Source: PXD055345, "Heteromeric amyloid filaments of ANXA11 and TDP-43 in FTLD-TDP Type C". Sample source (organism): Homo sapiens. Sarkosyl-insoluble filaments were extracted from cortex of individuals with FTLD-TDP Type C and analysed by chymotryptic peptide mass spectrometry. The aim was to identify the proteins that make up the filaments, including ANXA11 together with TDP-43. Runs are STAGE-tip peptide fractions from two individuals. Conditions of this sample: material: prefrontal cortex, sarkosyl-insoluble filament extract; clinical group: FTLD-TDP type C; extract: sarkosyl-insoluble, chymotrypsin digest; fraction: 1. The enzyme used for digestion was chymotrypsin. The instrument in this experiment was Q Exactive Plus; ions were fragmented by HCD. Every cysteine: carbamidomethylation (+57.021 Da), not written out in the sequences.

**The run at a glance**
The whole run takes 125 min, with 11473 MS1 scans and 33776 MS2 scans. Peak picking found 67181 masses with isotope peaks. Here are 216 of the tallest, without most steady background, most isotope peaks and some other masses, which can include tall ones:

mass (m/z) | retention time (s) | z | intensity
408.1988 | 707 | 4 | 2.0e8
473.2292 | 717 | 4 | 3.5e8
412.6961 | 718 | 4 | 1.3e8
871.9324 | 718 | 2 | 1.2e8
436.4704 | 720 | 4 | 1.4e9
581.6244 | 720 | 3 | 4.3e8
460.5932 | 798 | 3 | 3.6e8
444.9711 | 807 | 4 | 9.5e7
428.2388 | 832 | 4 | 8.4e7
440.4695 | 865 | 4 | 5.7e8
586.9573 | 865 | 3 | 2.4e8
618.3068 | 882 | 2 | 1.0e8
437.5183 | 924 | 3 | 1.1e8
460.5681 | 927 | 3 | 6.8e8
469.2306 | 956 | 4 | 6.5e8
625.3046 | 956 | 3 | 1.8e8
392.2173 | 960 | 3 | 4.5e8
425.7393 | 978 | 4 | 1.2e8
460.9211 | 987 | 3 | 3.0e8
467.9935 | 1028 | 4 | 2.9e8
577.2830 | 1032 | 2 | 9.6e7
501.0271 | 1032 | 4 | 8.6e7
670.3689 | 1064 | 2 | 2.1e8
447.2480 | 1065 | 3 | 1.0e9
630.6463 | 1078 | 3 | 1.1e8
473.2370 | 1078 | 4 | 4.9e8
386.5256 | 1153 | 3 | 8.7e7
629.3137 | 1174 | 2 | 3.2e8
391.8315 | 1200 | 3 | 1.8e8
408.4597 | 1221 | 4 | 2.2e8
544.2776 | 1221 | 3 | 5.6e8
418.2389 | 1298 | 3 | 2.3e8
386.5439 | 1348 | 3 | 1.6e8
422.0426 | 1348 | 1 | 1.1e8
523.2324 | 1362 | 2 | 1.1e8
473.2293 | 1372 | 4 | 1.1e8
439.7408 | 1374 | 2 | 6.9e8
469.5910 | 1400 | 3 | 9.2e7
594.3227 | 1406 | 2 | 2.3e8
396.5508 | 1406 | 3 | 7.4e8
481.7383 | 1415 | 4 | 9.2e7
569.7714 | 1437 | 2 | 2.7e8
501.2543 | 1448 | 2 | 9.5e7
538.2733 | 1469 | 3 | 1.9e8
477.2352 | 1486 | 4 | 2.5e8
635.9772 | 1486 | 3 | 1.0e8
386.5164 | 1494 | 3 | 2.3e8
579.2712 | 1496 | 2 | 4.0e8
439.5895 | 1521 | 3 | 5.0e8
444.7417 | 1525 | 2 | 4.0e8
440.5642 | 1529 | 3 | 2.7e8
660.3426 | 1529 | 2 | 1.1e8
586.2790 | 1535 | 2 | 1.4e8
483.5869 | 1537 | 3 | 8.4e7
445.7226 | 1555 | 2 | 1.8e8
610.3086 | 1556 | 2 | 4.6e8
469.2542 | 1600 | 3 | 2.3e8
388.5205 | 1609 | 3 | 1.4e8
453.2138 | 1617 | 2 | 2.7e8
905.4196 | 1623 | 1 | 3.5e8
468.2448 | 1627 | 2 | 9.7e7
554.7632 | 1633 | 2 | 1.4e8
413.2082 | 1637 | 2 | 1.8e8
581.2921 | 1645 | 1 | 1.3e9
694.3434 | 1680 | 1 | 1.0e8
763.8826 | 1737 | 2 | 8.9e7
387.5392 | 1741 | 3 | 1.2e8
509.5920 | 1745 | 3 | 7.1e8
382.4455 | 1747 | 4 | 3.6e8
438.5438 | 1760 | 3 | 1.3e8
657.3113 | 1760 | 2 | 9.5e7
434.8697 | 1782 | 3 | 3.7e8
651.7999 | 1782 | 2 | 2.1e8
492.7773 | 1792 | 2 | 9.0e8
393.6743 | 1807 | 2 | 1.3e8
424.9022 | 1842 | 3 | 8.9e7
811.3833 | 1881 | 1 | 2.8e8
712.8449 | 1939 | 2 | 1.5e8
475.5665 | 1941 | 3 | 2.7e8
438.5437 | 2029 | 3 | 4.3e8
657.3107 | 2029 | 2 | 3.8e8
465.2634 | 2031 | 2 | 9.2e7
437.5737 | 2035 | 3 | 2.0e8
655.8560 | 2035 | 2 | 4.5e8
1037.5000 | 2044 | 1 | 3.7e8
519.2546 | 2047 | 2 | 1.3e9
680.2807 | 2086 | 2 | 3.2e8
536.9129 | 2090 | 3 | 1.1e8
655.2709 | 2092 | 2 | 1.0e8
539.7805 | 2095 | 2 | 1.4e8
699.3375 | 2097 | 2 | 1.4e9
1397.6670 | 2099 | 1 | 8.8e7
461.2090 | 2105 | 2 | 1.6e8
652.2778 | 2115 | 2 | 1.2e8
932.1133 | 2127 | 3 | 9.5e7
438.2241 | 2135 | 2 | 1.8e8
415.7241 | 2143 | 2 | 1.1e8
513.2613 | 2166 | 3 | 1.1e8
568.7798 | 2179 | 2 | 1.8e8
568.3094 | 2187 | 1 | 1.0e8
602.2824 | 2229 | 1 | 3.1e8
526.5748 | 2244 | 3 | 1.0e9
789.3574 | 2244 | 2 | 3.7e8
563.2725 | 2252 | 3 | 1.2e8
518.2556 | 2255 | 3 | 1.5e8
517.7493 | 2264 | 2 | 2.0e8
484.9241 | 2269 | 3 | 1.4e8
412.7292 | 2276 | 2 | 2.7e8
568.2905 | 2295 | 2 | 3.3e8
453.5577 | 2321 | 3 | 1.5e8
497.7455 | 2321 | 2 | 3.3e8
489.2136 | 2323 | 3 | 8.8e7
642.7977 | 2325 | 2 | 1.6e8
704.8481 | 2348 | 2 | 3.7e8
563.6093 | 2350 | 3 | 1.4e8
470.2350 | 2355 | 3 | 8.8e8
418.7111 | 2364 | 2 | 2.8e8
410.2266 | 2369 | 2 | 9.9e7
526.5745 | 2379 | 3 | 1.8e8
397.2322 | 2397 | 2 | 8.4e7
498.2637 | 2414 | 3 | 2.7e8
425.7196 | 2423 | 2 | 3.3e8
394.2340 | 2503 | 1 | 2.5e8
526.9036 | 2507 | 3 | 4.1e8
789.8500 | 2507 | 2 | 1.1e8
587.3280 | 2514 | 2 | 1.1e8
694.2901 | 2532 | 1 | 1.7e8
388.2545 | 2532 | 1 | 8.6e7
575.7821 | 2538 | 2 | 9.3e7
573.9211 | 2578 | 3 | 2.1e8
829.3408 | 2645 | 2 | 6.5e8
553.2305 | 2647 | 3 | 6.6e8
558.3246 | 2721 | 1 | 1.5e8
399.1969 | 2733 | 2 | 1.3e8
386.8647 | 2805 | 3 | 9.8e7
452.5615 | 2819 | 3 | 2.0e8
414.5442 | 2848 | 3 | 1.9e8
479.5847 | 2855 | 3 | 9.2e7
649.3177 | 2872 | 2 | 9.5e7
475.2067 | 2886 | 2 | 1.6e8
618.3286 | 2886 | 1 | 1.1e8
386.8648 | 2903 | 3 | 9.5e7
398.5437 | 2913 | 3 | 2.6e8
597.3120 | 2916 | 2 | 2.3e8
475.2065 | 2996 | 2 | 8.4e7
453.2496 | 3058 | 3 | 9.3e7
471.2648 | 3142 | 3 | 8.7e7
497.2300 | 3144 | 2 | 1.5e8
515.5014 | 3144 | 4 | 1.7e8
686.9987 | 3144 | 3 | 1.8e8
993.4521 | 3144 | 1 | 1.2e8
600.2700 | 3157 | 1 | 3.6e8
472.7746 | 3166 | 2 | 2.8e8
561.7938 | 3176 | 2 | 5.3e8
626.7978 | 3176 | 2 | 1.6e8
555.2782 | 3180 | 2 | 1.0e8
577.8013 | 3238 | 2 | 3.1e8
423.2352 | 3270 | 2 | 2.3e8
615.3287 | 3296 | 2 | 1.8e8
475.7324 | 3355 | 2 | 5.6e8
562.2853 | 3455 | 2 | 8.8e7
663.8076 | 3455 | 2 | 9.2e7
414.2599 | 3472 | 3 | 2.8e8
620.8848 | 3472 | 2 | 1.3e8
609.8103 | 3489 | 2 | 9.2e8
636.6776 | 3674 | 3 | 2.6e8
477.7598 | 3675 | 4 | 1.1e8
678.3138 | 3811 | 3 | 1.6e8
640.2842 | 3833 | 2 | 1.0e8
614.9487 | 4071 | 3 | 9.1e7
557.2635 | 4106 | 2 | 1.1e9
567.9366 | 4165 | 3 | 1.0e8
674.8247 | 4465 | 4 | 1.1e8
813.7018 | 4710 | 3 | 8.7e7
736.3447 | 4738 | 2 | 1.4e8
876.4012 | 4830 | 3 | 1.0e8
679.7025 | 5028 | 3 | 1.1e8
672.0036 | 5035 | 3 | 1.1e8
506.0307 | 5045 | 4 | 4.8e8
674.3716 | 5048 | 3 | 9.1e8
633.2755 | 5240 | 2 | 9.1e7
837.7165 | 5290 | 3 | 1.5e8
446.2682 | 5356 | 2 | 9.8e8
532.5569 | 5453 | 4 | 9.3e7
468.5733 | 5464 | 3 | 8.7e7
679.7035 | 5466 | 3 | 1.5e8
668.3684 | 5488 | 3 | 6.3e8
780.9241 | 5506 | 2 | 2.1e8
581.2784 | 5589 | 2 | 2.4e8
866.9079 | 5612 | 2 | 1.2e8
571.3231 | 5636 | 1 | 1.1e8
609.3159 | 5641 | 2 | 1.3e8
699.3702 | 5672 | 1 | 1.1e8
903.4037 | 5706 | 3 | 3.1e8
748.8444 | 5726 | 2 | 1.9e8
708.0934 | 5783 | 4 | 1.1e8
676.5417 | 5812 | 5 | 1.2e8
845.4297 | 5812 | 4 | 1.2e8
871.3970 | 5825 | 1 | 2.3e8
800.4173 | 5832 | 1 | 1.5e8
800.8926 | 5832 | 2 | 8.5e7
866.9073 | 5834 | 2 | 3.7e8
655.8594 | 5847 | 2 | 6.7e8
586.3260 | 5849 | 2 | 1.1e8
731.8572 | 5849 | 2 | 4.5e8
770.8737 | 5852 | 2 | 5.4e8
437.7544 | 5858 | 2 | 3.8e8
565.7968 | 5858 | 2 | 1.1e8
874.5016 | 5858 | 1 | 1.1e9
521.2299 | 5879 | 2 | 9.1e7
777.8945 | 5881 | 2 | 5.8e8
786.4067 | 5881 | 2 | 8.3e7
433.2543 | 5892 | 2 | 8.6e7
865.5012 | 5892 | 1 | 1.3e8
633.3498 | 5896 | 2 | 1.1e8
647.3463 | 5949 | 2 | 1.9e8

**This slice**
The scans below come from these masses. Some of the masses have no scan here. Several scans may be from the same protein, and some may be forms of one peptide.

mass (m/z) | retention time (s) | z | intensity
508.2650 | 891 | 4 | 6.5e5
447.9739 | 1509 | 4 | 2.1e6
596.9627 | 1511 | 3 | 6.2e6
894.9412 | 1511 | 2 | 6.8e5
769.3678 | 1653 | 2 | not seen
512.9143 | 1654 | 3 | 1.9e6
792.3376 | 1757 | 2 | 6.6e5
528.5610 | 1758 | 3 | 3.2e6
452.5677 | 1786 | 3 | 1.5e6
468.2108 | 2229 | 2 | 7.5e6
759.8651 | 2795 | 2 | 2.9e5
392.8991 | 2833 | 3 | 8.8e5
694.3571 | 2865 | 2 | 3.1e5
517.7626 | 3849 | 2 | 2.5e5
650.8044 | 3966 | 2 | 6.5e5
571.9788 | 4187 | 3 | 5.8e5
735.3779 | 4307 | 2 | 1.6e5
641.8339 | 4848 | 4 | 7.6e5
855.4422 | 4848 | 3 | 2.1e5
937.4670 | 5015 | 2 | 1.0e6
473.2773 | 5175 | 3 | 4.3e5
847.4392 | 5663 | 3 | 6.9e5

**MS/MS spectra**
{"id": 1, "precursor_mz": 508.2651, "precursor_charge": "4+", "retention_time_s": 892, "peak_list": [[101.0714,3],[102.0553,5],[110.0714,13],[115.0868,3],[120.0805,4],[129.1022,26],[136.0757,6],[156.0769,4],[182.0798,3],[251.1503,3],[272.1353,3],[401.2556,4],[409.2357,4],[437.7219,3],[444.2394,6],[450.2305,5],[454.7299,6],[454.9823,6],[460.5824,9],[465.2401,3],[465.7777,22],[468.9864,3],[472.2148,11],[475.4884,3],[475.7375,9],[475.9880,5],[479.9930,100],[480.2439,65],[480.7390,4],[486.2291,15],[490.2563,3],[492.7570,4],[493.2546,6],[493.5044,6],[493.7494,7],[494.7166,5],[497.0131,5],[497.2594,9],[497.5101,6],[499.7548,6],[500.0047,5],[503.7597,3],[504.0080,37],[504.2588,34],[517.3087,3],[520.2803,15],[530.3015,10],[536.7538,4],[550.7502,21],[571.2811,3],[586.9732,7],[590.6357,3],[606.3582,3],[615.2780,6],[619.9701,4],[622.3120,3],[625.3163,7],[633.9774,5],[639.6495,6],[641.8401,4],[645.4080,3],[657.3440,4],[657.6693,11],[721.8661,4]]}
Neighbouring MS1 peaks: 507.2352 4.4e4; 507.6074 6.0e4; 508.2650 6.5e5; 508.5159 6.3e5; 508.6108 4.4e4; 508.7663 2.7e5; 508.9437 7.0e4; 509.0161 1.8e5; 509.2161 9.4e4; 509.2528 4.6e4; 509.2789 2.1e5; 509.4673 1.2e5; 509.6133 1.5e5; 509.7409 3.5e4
Peaks accounted for: 504.01 precursor-NH3^4, 504.26 precursor-NH3^4+i, 465.78 y7^2, 550.75 b9^2, 486.23 b8^2, 520.28 y12^3, 472.21 b4, 530.30 y8^2, 586.97 y14^3, 625.32 y15^3, 615.28 b10^2, 444.24 y10^3, 102.06 E immonium, 721.87 y11-NH3^2, 657.34 y10-NH3^2, 401.26 y6^2, 272.14 b2, 503.76 precursor-H2O^4, 645.41 y5, 517.31 y4, 571.28 b5, 101.07 Q immonium
Candidates, best first: {"RDAEVERDEERKQRTL": "99%"}
From: Myosin-14 (MYH14, Q7Z406)

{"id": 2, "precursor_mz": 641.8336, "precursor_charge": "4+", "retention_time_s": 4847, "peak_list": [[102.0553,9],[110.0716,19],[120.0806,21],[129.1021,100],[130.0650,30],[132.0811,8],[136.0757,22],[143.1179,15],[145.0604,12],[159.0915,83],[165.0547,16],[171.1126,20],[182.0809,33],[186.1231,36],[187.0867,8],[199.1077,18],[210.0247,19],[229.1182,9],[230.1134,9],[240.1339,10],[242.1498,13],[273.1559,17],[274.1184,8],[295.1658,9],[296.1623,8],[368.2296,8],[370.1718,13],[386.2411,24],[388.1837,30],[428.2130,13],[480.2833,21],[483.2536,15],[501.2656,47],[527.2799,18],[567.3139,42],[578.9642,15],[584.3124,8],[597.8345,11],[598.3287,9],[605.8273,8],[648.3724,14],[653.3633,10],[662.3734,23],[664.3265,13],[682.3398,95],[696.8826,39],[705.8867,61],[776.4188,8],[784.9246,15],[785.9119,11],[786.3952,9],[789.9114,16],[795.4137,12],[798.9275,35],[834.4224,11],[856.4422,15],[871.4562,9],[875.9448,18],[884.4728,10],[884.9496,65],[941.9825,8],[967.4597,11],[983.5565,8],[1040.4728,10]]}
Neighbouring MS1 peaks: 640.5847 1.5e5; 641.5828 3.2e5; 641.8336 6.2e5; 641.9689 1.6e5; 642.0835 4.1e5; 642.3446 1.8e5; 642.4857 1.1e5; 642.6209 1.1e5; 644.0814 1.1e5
Peaks accounted for: 682.34 y6, 159.09 W immonium, 884.95 b16^2, 705.89 b13^2, 567.31 y5, 696.88 b13-H2O^2, 186.12 int(GK), 798.93 b14^2, 182.08 y1, 388.18 int(DSGK), 386.24 int(SGKL), 662.37 b12^2, 136.08 Y immonium, 480.28 y4, 171.11 a2, 199.11 b2, 875.94 b16-H2O^2, 527.28 b5, 273.16 int(SGK), 856.44 b15^2, 664.33 y6-H2O, 428.21 b4, 795.41 y7, 145.06 int(SG), 967.46 y9, 653.36 b12-H2O^2, 229.12 int(LD), 230.11 int(TQ), 295.17 y2, 274.12 int(SW), 605.83 b11^2
Candidates, best first: {"TPTQVKNRPTSISWDGLDSGKLY as its M+1 isotope": "99%"}
From: Phosphatidylethanolamine-binding protein 1 (PEBP1, P30086)

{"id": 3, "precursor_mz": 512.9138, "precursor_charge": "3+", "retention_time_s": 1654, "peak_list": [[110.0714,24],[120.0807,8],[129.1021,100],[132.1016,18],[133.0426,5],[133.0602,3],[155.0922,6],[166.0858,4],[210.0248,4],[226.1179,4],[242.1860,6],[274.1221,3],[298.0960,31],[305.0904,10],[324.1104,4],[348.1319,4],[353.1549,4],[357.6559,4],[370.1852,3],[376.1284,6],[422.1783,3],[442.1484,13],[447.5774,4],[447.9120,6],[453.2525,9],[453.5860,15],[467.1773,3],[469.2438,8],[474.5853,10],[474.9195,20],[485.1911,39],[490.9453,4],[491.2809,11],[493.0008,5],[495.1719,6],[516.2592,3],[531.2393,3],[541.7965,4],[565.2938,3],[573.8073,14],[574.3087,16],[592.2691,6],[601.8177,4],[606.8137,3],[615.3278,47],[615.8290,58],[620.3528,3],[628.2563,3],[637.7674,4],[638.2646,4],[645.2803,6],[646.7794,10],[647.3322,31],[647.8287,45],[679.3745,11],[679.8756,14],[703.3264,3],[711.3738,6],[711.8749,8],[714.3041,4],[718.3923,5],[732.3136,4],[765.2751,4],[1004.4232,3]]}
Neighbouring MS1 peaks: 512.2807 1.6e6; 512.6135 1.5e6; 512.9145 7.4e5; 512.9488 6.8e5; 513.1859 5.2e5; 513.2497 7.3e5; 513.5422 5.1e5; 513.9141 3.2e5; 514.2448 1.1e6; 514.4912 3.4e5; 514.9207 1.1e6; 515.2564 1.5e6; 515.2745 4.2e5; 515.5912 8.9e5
Peaks accounted for: 132.10 y1, 646.78 b12^2, 645.28 b6, 133.04 C(cam) immonium, 718.39 y6, 357.66 b7-H2O^2, 714.30 b7-H2O, 638.26 b12-NH3^2, 637.77 b12-H2O^2, 732.31 b7, 1004.42 b10, 628.26 b6-NH3, 703.33 b13^2, 531.24 b5
Candidates, best first: {"KGEESNSSANKCLL": "90%"}
From: Beta-soluble NSF attachment protein (NAPB, Q9H115) (or a close relative)

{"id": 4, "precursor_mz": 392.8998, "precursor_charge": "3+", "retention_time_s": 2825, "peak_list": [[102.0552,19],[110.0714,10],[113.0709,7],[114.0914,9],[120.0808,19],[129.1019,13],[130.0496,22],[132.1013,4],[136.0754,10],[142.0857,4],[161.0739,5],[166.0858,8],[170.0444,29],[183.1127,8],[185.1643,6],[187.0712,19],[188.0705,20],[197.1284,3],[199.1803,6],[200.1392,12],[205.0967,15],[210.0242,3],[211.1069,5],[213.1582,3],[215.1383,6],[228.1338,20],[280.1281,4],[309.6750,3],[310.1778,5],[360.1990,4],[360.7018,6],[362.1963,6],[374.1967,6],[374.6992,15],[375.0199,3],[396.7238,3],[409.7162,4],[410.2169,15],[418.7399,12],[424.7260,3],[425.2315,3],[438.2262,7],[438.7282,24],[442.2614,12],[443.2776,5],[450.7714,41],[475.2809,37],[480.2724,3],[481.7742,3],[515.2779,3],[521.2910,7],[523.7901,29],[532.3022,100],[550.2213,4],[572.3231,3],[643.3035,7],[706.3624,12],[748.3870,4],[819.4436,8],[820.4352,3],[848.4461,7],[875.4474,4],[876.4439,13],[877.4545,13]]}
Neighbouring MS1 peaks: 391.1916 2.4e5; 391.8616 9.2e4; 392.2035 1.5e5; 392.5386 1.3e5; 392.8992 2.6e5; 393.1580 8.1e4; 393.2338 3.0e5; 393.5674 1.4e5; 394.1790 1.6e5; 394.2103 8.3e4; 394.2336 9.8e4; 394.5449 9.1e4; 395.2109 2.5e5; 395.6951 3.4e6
Peaks accounted for: 532.30 y8^2, 475.28 y7^2, 523.79 y8-NH3^2, 228.13 b2, 442.26 int(NLIT), 200.14 a2, 418.74 y6^2, 706.36 y5-NH3, 136.08 Y immonium, 819.44 y6-NH3, 362.20 y5^2, 211.11 b2-NH3
Candidates, best first: {"INLITRQRY": "99%"}
From: Pro-neuropeptide Y (NPY, P01303)

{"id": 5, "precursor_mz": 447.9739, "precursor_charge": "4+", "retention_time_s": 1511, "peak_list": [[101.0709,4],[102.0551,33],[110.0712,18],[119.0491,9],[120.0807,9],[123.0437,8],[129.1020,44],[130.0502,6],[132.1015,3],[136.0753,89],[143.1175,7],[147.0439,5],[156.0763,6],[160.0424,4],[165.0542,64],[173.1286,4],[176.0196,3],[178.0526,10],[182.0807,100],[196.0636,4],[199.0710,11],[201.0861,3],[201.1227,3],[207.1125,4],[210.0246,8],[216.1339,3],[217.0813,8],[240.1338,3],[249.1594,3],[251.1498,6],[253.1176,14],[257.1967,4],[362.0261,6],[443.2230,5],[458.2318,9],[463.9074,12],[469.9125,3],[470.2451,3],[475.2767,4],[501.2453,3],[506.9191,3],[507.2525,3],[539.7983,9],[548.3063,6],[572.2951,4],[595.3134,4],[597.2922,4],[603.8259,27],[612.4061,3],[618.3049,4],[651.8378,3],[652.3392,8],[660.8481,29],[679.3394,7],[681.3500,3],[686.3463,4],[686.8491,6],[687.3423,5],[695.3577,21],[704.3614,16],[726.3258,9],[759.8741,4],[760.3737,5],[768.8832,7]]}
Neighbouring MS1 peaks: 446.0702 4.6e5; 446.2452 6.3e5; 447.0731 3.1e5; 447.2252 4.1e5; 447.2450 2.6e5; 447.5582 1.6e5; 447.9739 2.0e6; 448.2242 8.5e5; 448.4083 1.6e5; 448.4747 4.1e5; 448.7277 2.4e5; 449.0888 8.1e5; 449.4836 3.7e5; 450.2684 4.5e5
Peaks accounted for: 182.08 y1, 136.08 Y immonium, 129.10 b2^2, 102.06 E immonium, 660.85 b11^2, 603.83 b10^2, 695.36 b12-H2O^2, 110.07 H immonium, 704.36 b12^2, 253.12 y2, 199.07 int(SE-H2O), 539.80 b9^2, 217.08 int(SE), 652.34 b11-NH3^2, 768.88 b13^2, 760.37 b13-NH3^2, 595.31 b10-NH3^2, 257.20 b2, 475.28 b8^2, 759.87 b13-H2O^2, 101.07 Q immonium, 470.25 b12^3+i, 469.91 b12^3, 612.41 b5, 651.84 b11-H2O^2, 201.09 int(EA)
Candidates, best first: {"KKLLEAHEEQNSEAY": "99%"}
From: Beta-soluble NSF attachment protein (NAPB, Q9H115)

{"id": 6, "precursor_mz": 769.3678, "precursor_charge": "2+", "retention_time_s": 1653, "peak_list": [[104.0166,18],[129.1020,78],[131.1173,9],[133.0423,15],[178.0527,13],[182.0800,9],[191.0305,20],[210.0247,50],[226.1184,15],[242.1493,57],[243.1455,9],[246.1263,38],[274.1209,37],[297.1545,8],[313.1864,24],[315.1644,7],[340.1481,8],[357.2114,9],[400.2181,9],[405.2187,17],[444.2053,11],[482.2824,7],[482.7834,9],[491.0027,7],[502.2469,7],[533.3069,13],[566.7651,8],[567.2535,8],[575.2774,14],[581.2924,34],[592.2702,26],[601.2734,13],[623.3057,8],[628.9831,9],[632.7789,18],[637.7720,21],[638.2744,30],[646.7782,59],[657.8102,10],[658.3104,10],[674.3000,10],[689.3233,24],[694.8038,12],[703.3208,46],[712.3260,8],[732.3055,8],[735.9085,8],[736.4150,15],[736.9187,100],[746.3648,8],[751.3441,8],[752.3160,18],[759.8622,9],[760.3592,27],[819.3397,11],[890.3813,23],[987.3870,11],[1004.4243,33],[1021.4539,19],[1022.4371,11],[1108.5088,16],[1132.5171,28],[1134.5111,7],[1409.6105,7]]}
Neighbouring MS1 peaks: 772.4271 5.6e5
Peaks accounted for: 646.78 b12^2, 703.32 b13^2, 1004.42 b10, 638.27 b12-NH3^2, 1132.52 b11, 760.36 precursor-NH3^2, 890.38 b9, 637.77 b12-H2O^2, 405.22 y3, 133.04 C(cam) immonium, 533.31 y4, 694.80 b13-NH3^2, 444.21 b4, 987.39 b10-NH3, 819.34 b8, 759.86 precursor-H2O^2, 297.15 b3-H2O, 566.77 b11^2, 732.31 b7, 315.16 b3
Candidates, best first: {"KGEESNSSANKCLL as its M+1 isotope": "99%"}
From: Beta-soluble NSF attachment protein (NAPB, Q9H115) (or a close relative)

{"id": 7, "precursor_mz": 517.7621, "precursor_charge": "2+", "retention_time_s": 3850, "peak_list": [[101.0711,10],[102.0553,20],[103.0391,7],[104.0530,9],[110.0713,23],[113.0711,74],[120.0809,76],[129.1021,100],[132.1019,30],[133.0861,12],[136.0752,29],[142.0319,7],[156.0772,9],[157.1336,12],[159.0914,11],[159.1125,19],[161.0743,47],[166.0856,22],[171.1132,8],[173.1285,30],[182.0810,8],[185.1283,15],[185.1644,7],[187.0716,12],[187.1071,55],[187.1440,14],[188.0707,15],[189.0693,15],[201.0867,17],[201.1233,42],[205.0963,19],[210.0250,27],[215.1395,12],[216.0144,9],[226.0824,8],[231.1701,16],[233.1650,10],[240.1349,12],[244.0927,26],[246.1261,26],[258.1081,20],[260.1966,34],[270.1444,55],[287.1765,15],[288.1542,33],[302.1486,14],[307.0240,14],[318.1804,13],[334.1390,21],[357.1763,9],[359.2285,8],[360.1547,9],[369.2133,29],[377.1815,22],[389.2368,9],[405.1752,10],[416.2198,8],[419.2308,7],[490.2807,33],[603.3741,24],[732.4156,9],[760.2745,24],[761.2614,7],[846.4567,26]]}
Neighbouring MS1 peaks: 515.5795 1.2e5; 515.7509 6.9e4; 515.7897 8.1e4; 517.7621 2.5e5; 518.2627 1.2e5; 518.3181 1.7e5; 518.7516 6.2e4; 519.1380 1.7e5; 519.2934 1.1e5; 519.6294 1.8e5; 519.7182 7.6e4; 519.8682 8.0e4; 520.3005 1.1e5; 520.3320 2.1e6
Peaks accounted for: 161.07 a2, 260.20 y2, 490.28 y4, 132.10 y1, 846.46 y7, 603.37 y5, 102.06 E immonium, 189.07 b2, 732.42 y6, 389.24 y3, 104.05 M immonium
Candidates, best first: {"GMNEITEKL": "99%"}
From: AP-3 complex subunit beta-2 (AP3B2, Q13367)

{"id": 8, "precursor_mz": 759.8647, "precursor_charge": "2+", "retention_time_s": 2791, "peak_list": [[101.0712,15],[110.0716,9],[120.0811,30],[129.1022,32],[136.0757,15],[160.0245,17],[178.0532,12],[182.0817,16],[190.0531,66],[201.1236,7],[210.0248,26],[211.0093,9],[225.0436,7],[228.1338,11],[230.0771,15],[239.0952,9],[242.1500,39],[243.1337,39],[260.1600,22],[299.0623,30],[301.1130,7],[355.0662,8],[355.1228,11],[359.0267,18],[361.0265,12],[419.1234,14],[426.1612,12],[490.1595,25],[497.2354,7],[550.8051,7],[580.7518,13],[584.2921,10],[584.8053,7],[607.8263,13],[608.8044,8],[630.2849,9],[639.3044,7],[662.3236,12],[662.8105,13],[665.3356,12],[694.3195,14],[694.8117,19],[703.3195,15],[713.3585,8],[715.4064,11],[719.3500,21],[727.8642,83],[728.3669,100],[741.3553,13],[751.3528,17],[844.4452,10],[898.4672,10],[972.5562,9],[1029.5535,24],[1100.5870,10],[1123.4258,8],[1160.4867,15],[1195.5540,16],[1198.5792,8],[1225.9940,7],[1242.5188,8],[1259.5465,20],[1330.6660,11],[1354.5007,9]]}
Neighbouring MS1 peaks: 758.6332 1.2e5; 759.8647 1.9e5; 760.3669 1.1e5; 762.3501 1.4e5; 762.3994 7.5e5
Peaks accounted for: 728.37 precursor-CH4SO^2+i, 727.86 precursor-CH4SO^2, 190.05 b1, 243.13 y2-NH3, 242.15 y2-H2O, 490.16 b4, 1029.55 y9, 260.16 y2, 1259.55 b11, 751.35 precursor-NH3^2, 1160.49 b10, 101.07 Q immonium, 419.12 b3, 694.32 b12^2, 607.83 y11^2, 580.75 b10^2, 426.16 b4-CH4SO, 665.34 y12^2, 715.41 y6, 355.12 b3-CH4SO, 1100.59 y10, 844.45 y7, 972.56 y8, 630.28 b11^2, 1242.52 b11-NH3, 550.81 y10^2, 301.11 int(DNA)
Candidates, best first: {"[Acetyl]-M[Oxidation]DNAGKEREAVQL": "99%"}
From: Beta-soluble NSF attachment protein (NAPB, Q9H115)

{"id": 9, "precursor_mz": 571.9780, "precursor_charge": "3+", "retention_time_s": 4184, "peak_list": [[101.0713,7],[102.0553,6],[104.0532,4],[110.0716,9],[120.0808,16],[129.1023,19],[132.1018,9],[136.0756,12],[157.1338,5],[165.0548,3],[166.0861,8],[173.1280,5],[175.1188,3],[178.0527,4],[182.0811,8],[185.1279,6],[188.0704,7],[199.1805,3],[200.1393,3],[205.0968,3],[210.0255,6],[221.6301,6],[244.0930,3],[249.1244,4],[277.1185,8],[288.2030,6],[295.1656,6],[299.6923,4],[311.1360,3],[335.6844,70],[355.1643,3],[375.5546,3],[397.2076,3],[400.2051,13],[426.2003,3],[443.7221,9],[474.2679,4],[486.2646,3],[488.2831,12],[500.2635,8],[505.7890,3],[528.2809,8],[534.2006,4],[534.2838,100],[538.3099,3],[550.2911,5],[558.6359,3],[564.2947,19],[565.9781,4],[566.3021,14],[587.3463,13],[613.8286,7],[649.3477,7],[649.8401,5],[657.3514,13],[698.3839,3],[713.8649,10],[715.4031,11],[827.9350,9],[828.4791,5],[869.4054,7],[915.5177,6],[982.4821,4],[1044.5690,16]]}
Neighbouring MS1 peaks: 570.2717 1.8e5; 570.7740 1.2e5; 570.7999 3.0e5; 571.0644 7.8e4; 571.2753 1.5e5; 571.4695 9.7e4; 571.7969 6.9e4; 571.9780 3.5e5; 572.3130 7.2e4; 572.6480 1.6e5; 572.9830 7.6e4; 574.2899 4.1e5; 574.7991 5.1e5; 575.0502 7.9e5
Peaks accounted for: 335.68 b5^2, 564.29 b9^2, 1044.57 y9, 566.30 precursor-NH3^3, 587.35 y5, 400.21 b6^2, 488.28 y4, 715.40 y6, 713.86 b12^2, 443.72 b7^2, 132.10 y1, 500.26 b8^2, 869.41 b7-NH3, 101.07 Q immonium, 613.83 b10^2, 649.35 b11^2, 221.63 b3^2, 915.52 y8, 288.20 y2, 102.06 E immonium, 982.48 b8-NH3, 565.98 precursor-H2O^3, 698.38 y6-NH3, 538.31 b4-NH3
Candidates, best first: {"RRELDESLQVAERL": "99%"}
From: Clusterin (CLU, P10909)

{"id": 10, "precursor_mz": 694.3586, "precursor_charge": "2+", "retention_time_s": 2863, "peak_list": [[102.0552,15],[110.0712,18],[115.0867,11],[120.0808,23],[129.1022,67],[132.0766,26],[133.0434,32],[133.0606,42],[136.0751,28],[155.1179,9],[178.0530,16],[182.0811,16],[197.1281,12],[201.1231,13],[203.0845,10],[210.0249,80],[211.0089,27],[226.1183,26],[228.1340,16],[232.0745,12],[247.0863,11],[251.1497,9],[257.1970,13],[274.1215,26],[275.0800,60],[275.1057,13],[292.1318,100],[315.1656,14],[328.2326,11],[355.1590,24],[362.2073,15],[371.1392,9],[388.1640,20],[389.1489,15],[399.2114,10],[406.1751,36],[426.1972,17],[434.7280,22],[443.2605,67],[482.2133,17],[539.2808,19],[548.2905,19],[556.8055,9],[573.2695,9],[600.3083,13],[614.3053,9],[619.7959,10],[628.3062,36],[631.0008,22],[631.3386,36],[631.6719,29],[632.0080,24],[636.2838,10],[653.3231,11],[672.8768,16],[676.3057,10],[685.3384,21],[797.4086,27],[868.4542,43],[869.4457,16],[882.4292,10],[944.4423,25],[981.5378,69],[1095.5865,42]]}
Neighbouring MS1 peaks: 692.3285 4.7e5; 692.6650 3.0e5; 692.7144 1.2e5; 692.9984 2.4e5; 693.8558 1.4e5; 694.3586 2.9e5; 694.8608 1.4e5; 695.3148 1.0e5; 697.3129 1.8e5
Peaks accounted for: 292.13 y2, 981.54 b9, 443.26 b4, 868.45 b8, 1095.59 b10, 406.18 y3, 628.31 b11^2, 133.04 C(cam) immonium, 797.41 b7, 274.12 y2-H2O, 944.44 y8, 355.16 int(PQE), 434.73 b8^2, 685.34 precursor-NH3^2, 388.16 y3-H2O, 548.29 b10^2, 539.28 b10-H2O^2, 426.20 int(PQEA), 102.06 E immonium, 389.15 y3-NH3, 315.17 int(KAD), 257.20 b2, 328.23 b3, 653.32 int(PQEAIN), 619.80 b11-NH3^2, 399.21 b7^2, 573.27 y5-NH3
Candidates, best first: {"KKADPQEAINCL as its M+1 isotope": "99%"}
From: Beta-soluble NSF attachment protein (NAPB, Q9H115) (or a close relative)

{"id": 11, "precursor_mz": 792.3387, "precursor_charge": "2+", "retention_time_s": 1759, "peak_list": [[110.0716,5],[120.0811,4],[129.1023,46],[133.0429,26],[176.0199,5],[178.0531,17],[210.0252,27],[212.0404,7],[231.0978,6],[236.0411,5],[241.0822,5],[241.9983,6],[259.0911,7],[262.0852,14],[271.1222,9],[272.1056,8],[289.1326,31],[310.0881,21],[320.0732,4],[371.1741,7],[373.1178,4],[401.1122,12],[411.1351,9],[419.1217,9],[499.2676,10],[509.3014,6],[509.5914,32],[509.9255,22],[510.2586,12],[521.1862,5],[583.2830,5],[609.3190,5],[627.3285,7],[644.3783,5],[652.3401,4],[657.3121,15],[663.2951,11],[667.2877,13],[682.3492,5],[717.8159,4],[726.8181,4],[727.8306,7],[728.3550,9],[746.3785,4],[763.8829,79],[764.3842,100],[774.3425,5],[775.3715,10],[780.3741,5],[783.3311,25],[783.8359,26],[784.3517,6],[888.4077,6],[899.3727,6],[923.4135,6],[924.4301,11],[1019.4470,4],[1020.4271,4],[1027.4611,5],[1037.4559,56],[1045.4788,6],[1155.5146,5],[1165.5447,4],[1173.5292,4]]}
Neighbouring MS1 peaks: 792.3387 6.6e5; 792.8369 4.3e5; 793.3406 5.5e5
Peaks accounted for: 1037.46 y8, 783.84 precursor-H2O^2+i, 133.04 C(cam) immonium, 783.33 precursor-H2O^2, 310.09 y2, 667.29 y5, 401.11 b3-H2O, 663.30 y10^2, 499.27 int(KPCL), 419.12 b3, 411.14 y3, 259.09 b2, 627.33 int(PCLKQ), 371.17 int(PCL), 231.10 a2, 899.37 b7-H2O, 1045.48 b8, 583.28 y9^2, 1155.51 b9-H2O, 780.37 y6, 521.19 y4-H2O, 241.08 b2-H2O, 1027.46 b8-H2O, 1165.54 y9, 717.82 b11^2, 1173.53 b9, 1019.45 y8-H2O, 1020.43 y8-NH3
Candidates, best first: {"EECKPCLKQTCM": "99%"}
From: Clusterin (CLU, P10909)

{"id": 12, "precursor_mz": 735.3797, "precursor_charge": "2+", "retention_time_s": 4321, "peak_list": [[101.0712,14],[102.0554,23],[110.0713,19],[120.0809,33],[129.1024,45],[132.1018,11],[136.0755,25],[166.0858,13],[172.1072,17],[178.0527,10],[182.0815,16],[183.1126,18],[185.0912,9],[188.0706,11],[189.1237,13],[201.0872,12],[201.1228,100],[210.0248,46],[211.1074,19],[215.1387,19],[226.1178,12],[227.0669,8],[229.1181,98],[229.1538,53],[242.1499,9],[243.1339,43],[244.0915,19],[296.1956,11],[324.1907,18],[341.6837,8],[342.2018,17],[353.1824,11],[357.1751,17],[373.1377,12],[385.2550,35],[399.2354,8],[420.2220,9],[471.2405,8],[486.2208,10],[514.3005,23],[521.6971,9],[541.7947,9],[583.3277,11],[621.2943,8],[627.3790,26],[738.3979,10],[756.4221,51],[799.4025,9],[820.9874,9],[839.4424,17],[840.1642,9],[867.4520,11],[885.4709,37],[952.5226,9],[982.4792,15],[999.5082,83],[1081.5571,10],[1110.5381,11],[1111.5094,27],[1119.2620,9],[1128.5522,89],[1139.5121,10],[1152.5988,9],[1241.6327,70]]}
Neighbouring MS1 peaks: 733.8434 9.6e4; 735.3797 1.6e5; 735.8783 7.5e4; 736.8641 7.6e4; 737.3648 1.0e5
Peaks accounted for: 201.12 a2, 229.12 b2, 1128.55 y9, 999.51 y8, 1241.63 y10, 229.15 y2, 756.42 y6, 243.13 int(IE), 885.47 y7, 385.26 y3, 627.38 y5, 102.06 a1, 514.30 y4, 211.11 b2-H2O, 215.14 int(IE-CO), 244.09 int(EN), 324.19 b3-H2O, 357.18 int(IEN), 342.20 b3, 982.48 y8-NH3, 373.14 int(ENE), 132.10 y1, 1110.54 y9-H2O, 867.45 y7-H2O, 486.22 int(IENE), 471.24 b4, 399.24 int(LER)
Candidates, best first: {"EVIENEELERPL": "99%"}
From: Arf-GAP with Rho-GAP domain, ANK repeat and PH domain-containing protein 2 (ARAP2, Q8WZ64)

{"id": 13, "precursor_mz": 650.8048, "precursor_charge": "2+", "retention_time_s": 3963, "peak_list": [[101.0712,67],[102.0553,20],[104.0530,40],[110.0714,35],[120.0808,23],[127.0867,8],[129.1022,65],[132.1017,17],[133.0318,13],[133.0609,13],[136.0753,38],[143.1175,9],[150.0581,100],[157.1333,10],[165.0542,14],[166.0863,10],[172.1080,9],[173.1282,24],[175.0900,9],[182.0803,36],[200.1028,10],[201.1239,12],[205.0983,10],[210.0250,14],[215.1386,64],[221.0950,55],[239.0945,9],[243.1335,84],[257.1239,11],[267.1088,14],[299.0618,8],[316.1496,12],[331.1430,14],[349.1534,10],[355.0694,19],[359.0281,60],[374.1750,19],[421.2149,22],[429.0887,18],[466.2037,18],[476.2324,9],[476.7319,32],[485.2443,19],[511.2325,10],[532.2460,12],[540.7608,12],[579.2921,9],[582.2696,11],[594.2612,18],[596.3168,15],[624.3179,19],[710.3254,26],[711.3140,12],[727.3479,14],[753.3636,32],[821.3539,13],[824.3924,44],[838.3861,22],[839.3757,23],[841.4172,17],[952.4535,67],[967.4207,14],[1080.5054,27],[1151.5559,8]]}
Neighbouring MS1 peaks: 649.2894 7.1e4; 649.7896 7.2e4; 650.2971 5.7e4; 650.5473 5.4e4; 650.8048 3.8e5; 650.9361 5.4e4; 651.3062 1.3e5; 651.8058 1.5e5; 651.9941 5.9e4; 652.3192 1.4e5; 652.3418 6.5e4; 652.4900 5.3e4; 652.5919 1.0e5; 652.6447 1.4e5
Peaks accounted for: 150.06 y1, 243.13 b2, 101.07 Q immonium, 952.45 b8, 215.14 a2, 221.10 y2, 824.39 b7, 104.05 M immonium, 110.07 H immonium, 753.36 b6, 476.73 b8^2, 1080.51 b9, 102.06 E immonium, 374.18 b3, 624.32 b5, 594.26 y10^2, 466.20 int(HEAQ), 331.14 y3-H2O, 267.11 int(HE), 532.25 b9-NH3^2, 540.76 b9^2, 257.12 int(QQ), 511.23 int(EMIH), 200.10 int(AQ), 349.15 y3, 172.11 int(AQ-CO), 1151.56 b10
Candidates, best first: {"LEMIHEAQQAM": "99%"}
From: Clusterin (CLU, P10909)

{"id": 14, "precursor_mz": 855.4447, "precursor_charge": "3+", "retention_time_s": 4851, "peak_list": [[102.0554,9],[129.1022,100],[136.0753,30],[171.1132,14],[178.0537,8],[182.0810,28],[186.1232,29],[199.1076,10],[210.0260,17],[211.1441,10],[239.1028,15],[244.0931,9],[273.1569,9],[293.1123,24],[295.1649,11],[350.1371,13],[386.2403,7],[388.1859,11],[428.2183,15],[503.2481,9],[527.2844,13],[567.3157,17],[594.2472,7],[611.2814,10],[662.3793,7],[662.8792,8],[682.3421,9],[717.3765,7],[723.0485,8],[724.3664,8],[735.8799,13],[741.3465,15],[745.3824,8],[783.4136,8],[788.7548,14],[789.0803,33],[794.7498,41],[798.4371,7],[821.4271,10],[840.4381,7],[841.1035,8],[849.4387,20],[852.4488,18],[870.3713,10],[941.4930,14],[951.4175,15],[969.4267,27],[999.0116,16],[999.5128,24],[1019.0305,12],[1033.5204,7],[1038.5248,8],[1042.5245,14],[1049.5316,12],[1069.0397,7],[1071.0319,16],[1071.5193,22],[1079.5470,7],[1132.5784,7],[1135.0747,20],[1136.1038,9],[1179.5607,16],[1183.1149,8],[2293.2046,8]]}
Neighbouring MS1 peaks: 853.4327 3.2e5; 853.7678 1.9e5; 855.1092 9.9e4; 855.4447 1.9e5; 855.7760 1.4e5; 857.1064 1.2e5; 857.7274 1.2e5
Peaks accounted for: 789.08 y21^3, 136.08 Y immonium, 182.08 y1, 999.51 b18^2+i, 849.44 precursor-NH3^3, 1135.07 b21^2, 852.45 y8, 567.32 y5, 999.01 b18^2, 1071.03 b20^2, 428.22 b4, 941.49 b17^2, 1042.52 b19^2, 171.11 a2, 527.28 b5, 1019.03 y18^2, 295.16 y2, 388.19 int(DSGK), 199.11 b2, 821.43 y22^3, 273.16 int(SGK), 682.34 y6, 1183.11 y21^2, 662.88 b12^2+i, 386.24 int(SGKL), 1033.52 b19-H2O^2, 1132.58 y20^2, 662.38 b12^2
Candidates, best first: {"TPTQVKNRPTSISWDGLDSGKLY as its M+1 isotope": "98%"}
From: Phosphatidylethanolamine-binding protein 1 (PEBP1, P30086)

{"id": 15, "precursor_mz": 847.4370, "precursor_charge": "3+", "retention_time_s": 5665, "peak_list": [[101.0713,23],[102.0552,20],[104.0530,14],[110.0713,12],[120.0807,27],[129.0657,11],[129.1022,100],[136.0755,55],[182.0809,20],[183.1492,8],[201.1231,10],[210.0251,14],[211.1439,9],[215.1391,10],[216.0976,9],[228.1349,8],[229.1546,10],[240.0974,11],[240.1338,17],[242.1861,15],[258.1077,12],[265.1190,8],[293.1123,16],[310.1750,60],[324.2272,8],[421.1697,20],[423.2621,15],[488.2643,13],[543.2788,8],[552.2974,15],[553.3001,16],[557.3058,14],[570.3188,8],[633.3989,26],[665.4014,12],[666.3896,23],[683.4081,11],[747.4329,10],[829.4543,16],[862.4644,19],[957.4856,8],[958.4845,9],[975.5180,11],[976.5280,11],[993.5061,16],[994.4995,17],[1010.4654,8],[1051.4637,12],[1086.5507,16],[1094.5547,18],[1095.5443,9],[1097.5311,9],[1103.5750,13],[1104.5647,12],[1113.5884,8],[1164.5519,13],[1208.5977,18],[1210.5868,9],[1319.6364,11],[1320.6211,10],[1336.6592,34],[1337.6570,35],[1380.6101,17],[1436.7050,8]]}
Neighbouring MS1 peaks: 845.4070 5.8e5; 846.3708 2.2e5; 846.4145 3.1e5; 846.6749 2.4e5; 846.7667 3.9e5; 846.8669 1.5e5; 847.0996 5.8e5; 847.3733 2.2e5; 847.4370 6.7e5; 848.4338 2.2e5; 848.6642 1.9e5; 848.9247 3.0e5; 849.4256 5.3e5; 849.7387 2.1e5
Peaks accounted for: 310.18 y2, 136.08 Y immonium, 1337.66 y12+i, 1336.66 y12, 120.08 b2-H2O^2, 633.40 y5, 666.39 b6-NH3, 101.07 a1, 182.08 y1, 102.06 E immonium, 421.17 int(YEQ), 862.46 y7, 1208.60 y10, 1094.55 y9, 240.13 b2-NH3, 553.30 b5-NH3, 1086.55 b9-NH3, 993.51 y8, 293.11 int(YE), 829.45 b7-NH3, 242.19 int(LK), 552.30 b9^2, 423.26 y3, 104.05 M immonium, 1103.58 b9, 488.26 b8^2, 665.40 b6-H2O, 258.11 int(EQ), 1319.64 y12-NH3, 240.10 int(EQ-H2O), 683.41 b6, 129.07 int(GA), 976.53 b8+i, 975.52 b8, 747.43 y6, 211.14 int(PL), 216.10 int(NT), 958.48 b8-NH3, 1097.53 y19-NH3^2, 265.12 int(YE-CO), 570.32 b5, 228.13 int(QV), 324.23 int(PLL), 957.49 b8-H2O, 183.15 int(PL-CO), 543.28 b9-H2O^2
Candidates, best first: {"QKAIEIYEQVGANTMDNPLLKY as its M+2 isotope": "99%"}
From: Beta-soluble NSF attachment protein (NAPB, Q9H115)

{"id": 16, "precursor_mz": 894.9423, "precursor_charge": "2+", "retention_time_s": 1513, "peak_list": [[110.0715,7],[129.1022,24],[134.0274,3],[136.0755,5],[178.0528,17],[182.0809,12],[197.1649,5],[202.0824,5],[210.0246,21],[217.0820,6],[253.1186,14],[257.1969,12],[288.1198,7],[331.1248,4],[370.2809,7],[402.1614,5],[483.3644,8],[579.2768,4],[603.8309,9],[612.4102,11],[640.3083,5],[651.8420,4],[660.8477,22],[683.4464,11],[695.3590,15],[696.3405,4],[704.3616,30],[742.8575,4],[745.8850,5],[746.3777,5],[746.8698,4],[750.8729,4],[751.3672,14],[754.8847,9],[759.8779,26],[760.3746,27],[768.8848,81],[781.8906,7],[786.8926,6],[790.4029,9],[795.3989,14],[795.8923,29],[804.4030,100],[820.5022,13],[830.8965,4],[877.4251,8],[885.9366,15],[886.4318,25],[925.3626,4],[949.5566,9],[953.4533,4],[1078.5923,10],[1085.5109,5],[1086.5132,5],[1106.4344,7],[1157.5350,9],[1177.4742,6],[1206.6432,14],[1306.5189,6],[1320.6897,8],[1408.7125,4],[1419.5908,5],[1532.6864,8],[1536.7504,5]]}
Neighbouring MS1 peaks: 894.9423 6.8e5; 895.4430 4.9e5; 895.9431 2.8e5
The same neutral mass as scan 5, in a different charge state and at about the same time. The peaks in common include scan 5's b2, b5, b10^2, b11^2, b12^2, b13^2, y1 and y2.
Peaks accounted for: 804.40 b14^2, 768.88 b13^2, 704.36 b12^2, 795.89 b14-NH3^2, 760.37 b13-NH3^2, 759.88 b13-H2O^2, 886.43 precursor-NH3^2, 660.85 b11^2, 695.36 b12-H2O^2, 885.94 precursor-H2O^2, 795.40 b14-H2O^2, 1206.64 b10, 253.12 y2, 820.50 b7, 182.08 y1, 257.20 b2, 683.45 b6, 612.41 b5, 1078.59 b9, 949.56 b8, 603.83 b10^2, 1320.69 b11, 1532.69 y13, 483.36 b4, 288.12 int(SEA), 1106.43 y9, 110.07 H immonium, 370.28 b3, 217.08 int(SE), 1306.52 y11, 1177.47 y10, 136.08 Y immonium, 1419.59 y12, 402.16 int(NSEA), 202.08 int(NS), 1536.75 b13, 651.84 b11-H2O^2, 830.90 y14^2, 331.12 int(NSE)
Candidates, best first: {"KKLLEAHEEQNSEAY": "99%"}
From: Beta-soluble NSF attachment protein (NAPB, Q9H115)

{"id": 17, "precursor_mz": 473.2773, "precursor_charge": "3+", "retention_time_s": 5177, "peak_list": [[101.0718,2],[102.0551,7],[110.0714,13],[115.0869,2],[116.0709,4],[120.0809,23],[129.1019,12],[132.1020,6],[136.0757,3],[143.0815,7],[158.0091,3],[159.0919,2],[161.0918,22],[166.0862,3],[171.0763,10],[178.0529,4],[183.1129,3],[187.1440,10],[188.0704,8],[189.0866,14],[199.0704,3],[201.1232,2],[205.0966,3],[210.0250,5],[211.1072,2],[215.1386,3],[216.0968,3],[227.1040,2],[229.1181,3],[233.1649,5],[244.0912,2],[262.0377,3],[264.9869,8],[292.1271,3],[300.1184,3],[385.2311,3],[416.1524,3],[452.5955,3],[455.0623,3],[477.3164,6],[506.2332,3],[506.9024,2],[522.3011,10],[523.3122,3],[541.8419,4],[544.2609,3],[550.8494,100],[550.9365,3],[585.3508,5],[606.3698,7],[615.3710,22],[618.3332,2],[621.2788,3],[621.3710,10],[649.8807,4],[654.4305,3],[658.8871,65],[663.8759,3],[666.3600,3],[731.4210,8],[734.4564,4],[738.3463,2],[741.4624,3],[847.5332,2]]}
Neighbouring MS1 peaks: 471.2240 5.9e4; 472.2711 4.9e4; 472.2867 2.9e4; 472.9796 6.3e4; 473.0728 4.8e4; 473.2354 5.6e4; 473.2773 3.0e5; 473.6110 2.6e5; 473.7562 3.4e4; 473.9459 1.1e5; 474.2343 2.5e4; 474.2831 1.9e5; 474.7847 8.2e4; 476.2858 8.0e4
Peaks accounted for: 550.85 y9^2, 658.89 y11^2, 120.08 F immonium, 615.37 y10^2, 161.09 a2, 189.09 b2, 171.08 b2-H2O, 621.37 y5, 522.30 y4, 606.37 y10-H2O^2, 102.06 E immonium, 541.84 y9-H2O^2, 649.88 y11-H2O^2, 734.46 y6, 166.09 y1, 666.36 b6-H2O, 300.12 b3-H2O, 847.53 y7, 227.10 int(EP)
Candidates, best first: {"TSEPRLIVIRSF": "99%"}
From: Eukaryotic translation initiation factor 2 subunit 3B (EIF2S3B, Q2VIR3) (or a close relative)

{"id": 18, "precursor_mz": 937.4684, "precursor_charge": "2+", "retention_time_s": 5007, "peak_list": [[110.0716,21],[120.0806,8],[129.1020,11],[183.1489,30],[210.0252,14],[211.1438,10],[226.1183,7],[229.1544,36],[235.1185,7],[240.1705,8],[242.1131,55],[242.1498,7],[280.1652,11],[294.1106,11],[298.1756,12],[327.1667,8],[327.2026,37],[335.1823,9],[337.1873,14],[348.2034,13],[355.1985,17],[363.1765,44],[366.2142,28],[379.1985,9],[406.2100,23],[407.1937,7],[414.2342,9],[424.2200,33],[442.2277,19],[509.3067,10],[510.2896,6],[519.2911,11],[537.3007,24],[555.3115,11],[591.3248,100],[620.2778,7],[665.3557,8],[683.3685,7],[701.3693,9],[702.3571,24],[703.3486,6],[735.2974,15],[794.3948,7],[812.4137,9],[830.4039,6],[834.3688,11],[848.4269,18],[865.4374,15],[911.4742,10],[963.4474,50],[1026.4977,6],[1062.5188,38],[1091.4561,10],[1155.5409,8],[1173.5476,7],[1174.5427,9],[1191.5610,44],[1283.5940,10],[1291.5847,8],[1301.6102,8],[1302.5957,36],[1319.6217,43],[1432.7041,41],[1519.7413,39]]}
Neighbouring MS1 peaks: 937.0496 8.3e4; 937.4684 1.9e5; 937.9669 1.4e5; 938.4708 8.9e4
Peaks accounted for: 591.32 y5, 242.11 b3, 963.45 y8, 363.18 int(PQH), 1191.56 y10, 1319.62 y11, 1432.70 y12, 1519.74 y13, 1062.52 y9, 327.20 a4, 1302.60 y11-NH3, 229.15 y2, 424.22 b5-H2O, 366.21 y3, 702.36 y6-NH3, 537.30 b6-H2O, 110.07 H immonium, 442.23 b5, 848.43 y7, 355.20 b4, 865.44 y15^2, 337.19 b4-H2O, 348.20 y3-H2O, 298.18 int(PLS), 555.31 b6, 280.17 int(PLS-H2O), 211.14 y2-H2O, 1283.59 b12, 911.47 b9, 812.41 b8, 414.23 a5, 1174.54 y10-NH3, 1155.54 b11, 1301.61 y11-H2O, 665.36 b7-H2O, 1173.55 y10-H2O, 242.15 int(LQ), 235.12 int(HP), 794.39 b8-H2O, 226.12 int(QP), 683.37 b7, 1026.50 b10, 830.40 y7-H2O
Candidates, best first: {"SGPLSLQEVDEQPQHPL": "99%"}
From: Phosphatidylethanolamine-binding protein 1 (PEBP1, P30086)

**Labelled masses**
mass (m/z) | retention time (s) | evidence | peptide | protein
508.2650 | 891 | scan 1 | RDAEVERDEERKQRTL | MYH14
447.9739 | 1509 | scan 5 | KKLLEAHEEQNSEAY | NAPB
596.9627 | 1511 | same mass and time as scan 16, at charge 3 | KKLLEAHEEQNSEAY | NAPB
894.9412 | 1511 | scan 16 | KKLLEAHEEQNSEAY | NAPB
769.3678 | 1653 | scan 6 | KGEESNSSANKCLL as its M+1 isotope | NAPB (or a close relative)
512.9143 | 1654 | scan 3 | KGEESNSSANKCLL | NAPB (or a close relative)
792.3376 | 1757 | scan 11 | EECKPCLKQTCM | CLU
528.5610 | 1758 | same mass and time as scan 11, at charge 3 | EECKPCLKQTCM | CLU
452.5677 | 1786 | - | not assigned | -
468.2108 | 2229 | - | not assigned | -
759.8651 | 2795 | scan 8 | [Acetyl]-M[Oxidation]DNAGKEREAVQL | NAPB
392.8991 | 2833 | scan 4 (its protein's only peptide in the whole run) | INLITRQRY | NPY (rests on one peptide)
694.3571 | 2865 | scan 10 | KKADPQEAINCL as its M+1 isotope | NAPB (or a close relative)
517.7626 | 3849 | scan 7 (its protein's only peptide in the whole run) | GMNEITEKL | AP3B2 (rests on one peptide)
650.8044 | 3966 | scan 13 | LEMIHEAQQAM | CLU
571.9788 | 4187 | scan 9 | RRELDESLQVAERL | CLU
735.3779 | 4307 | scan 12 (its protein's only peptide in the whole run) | EVIENEELERPL | ARAP2 (rests on one peptide)
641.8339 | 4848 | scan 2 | TPTQVKNRPTSISWDGLDSGKLY as its M+1 isotope | PEBP1
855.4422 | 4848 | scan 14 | TPTQVKNRPTSISWDGLDSGKLY as its M+1 isotope | PEBP1
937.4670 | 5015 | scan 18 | SGPLSLQEVDEQPQHPL | PEBP1
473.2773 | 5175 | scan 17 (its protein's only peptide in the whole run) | TSEPRLIVIRSF | EIF2S3B (or a close relative) (rests on one peptide)
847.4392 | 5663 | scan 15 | QKAIEIYEQVGANTMDNPLLKY as its M+2 isotope | NAPB

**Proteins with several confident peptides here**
- Scans 2, 14 and 18: 2 peptides of Phosphatidylethanolamine-binding protein 1 (PEBP1, P30086). These scans cover residues 9-25 and 42-64 of its 187 residues.
- Scans 3, 5, 6, 8, 10, 15 and 16: 5 peptides of Beta-soluble NSF attachment protein (NAPB, Q9H115). These scans cover residues 1-13, 93-104, 153-166, 179-200 and 245-259 of its 298 residues. 2 of the peptides could also come from a close relative.
- Scans 9, 11 and 13: 3 peptides of Clusterin (CLU, P10909). These scans cover residues 111-122, 248-258 and 324-337 of its 449 residues.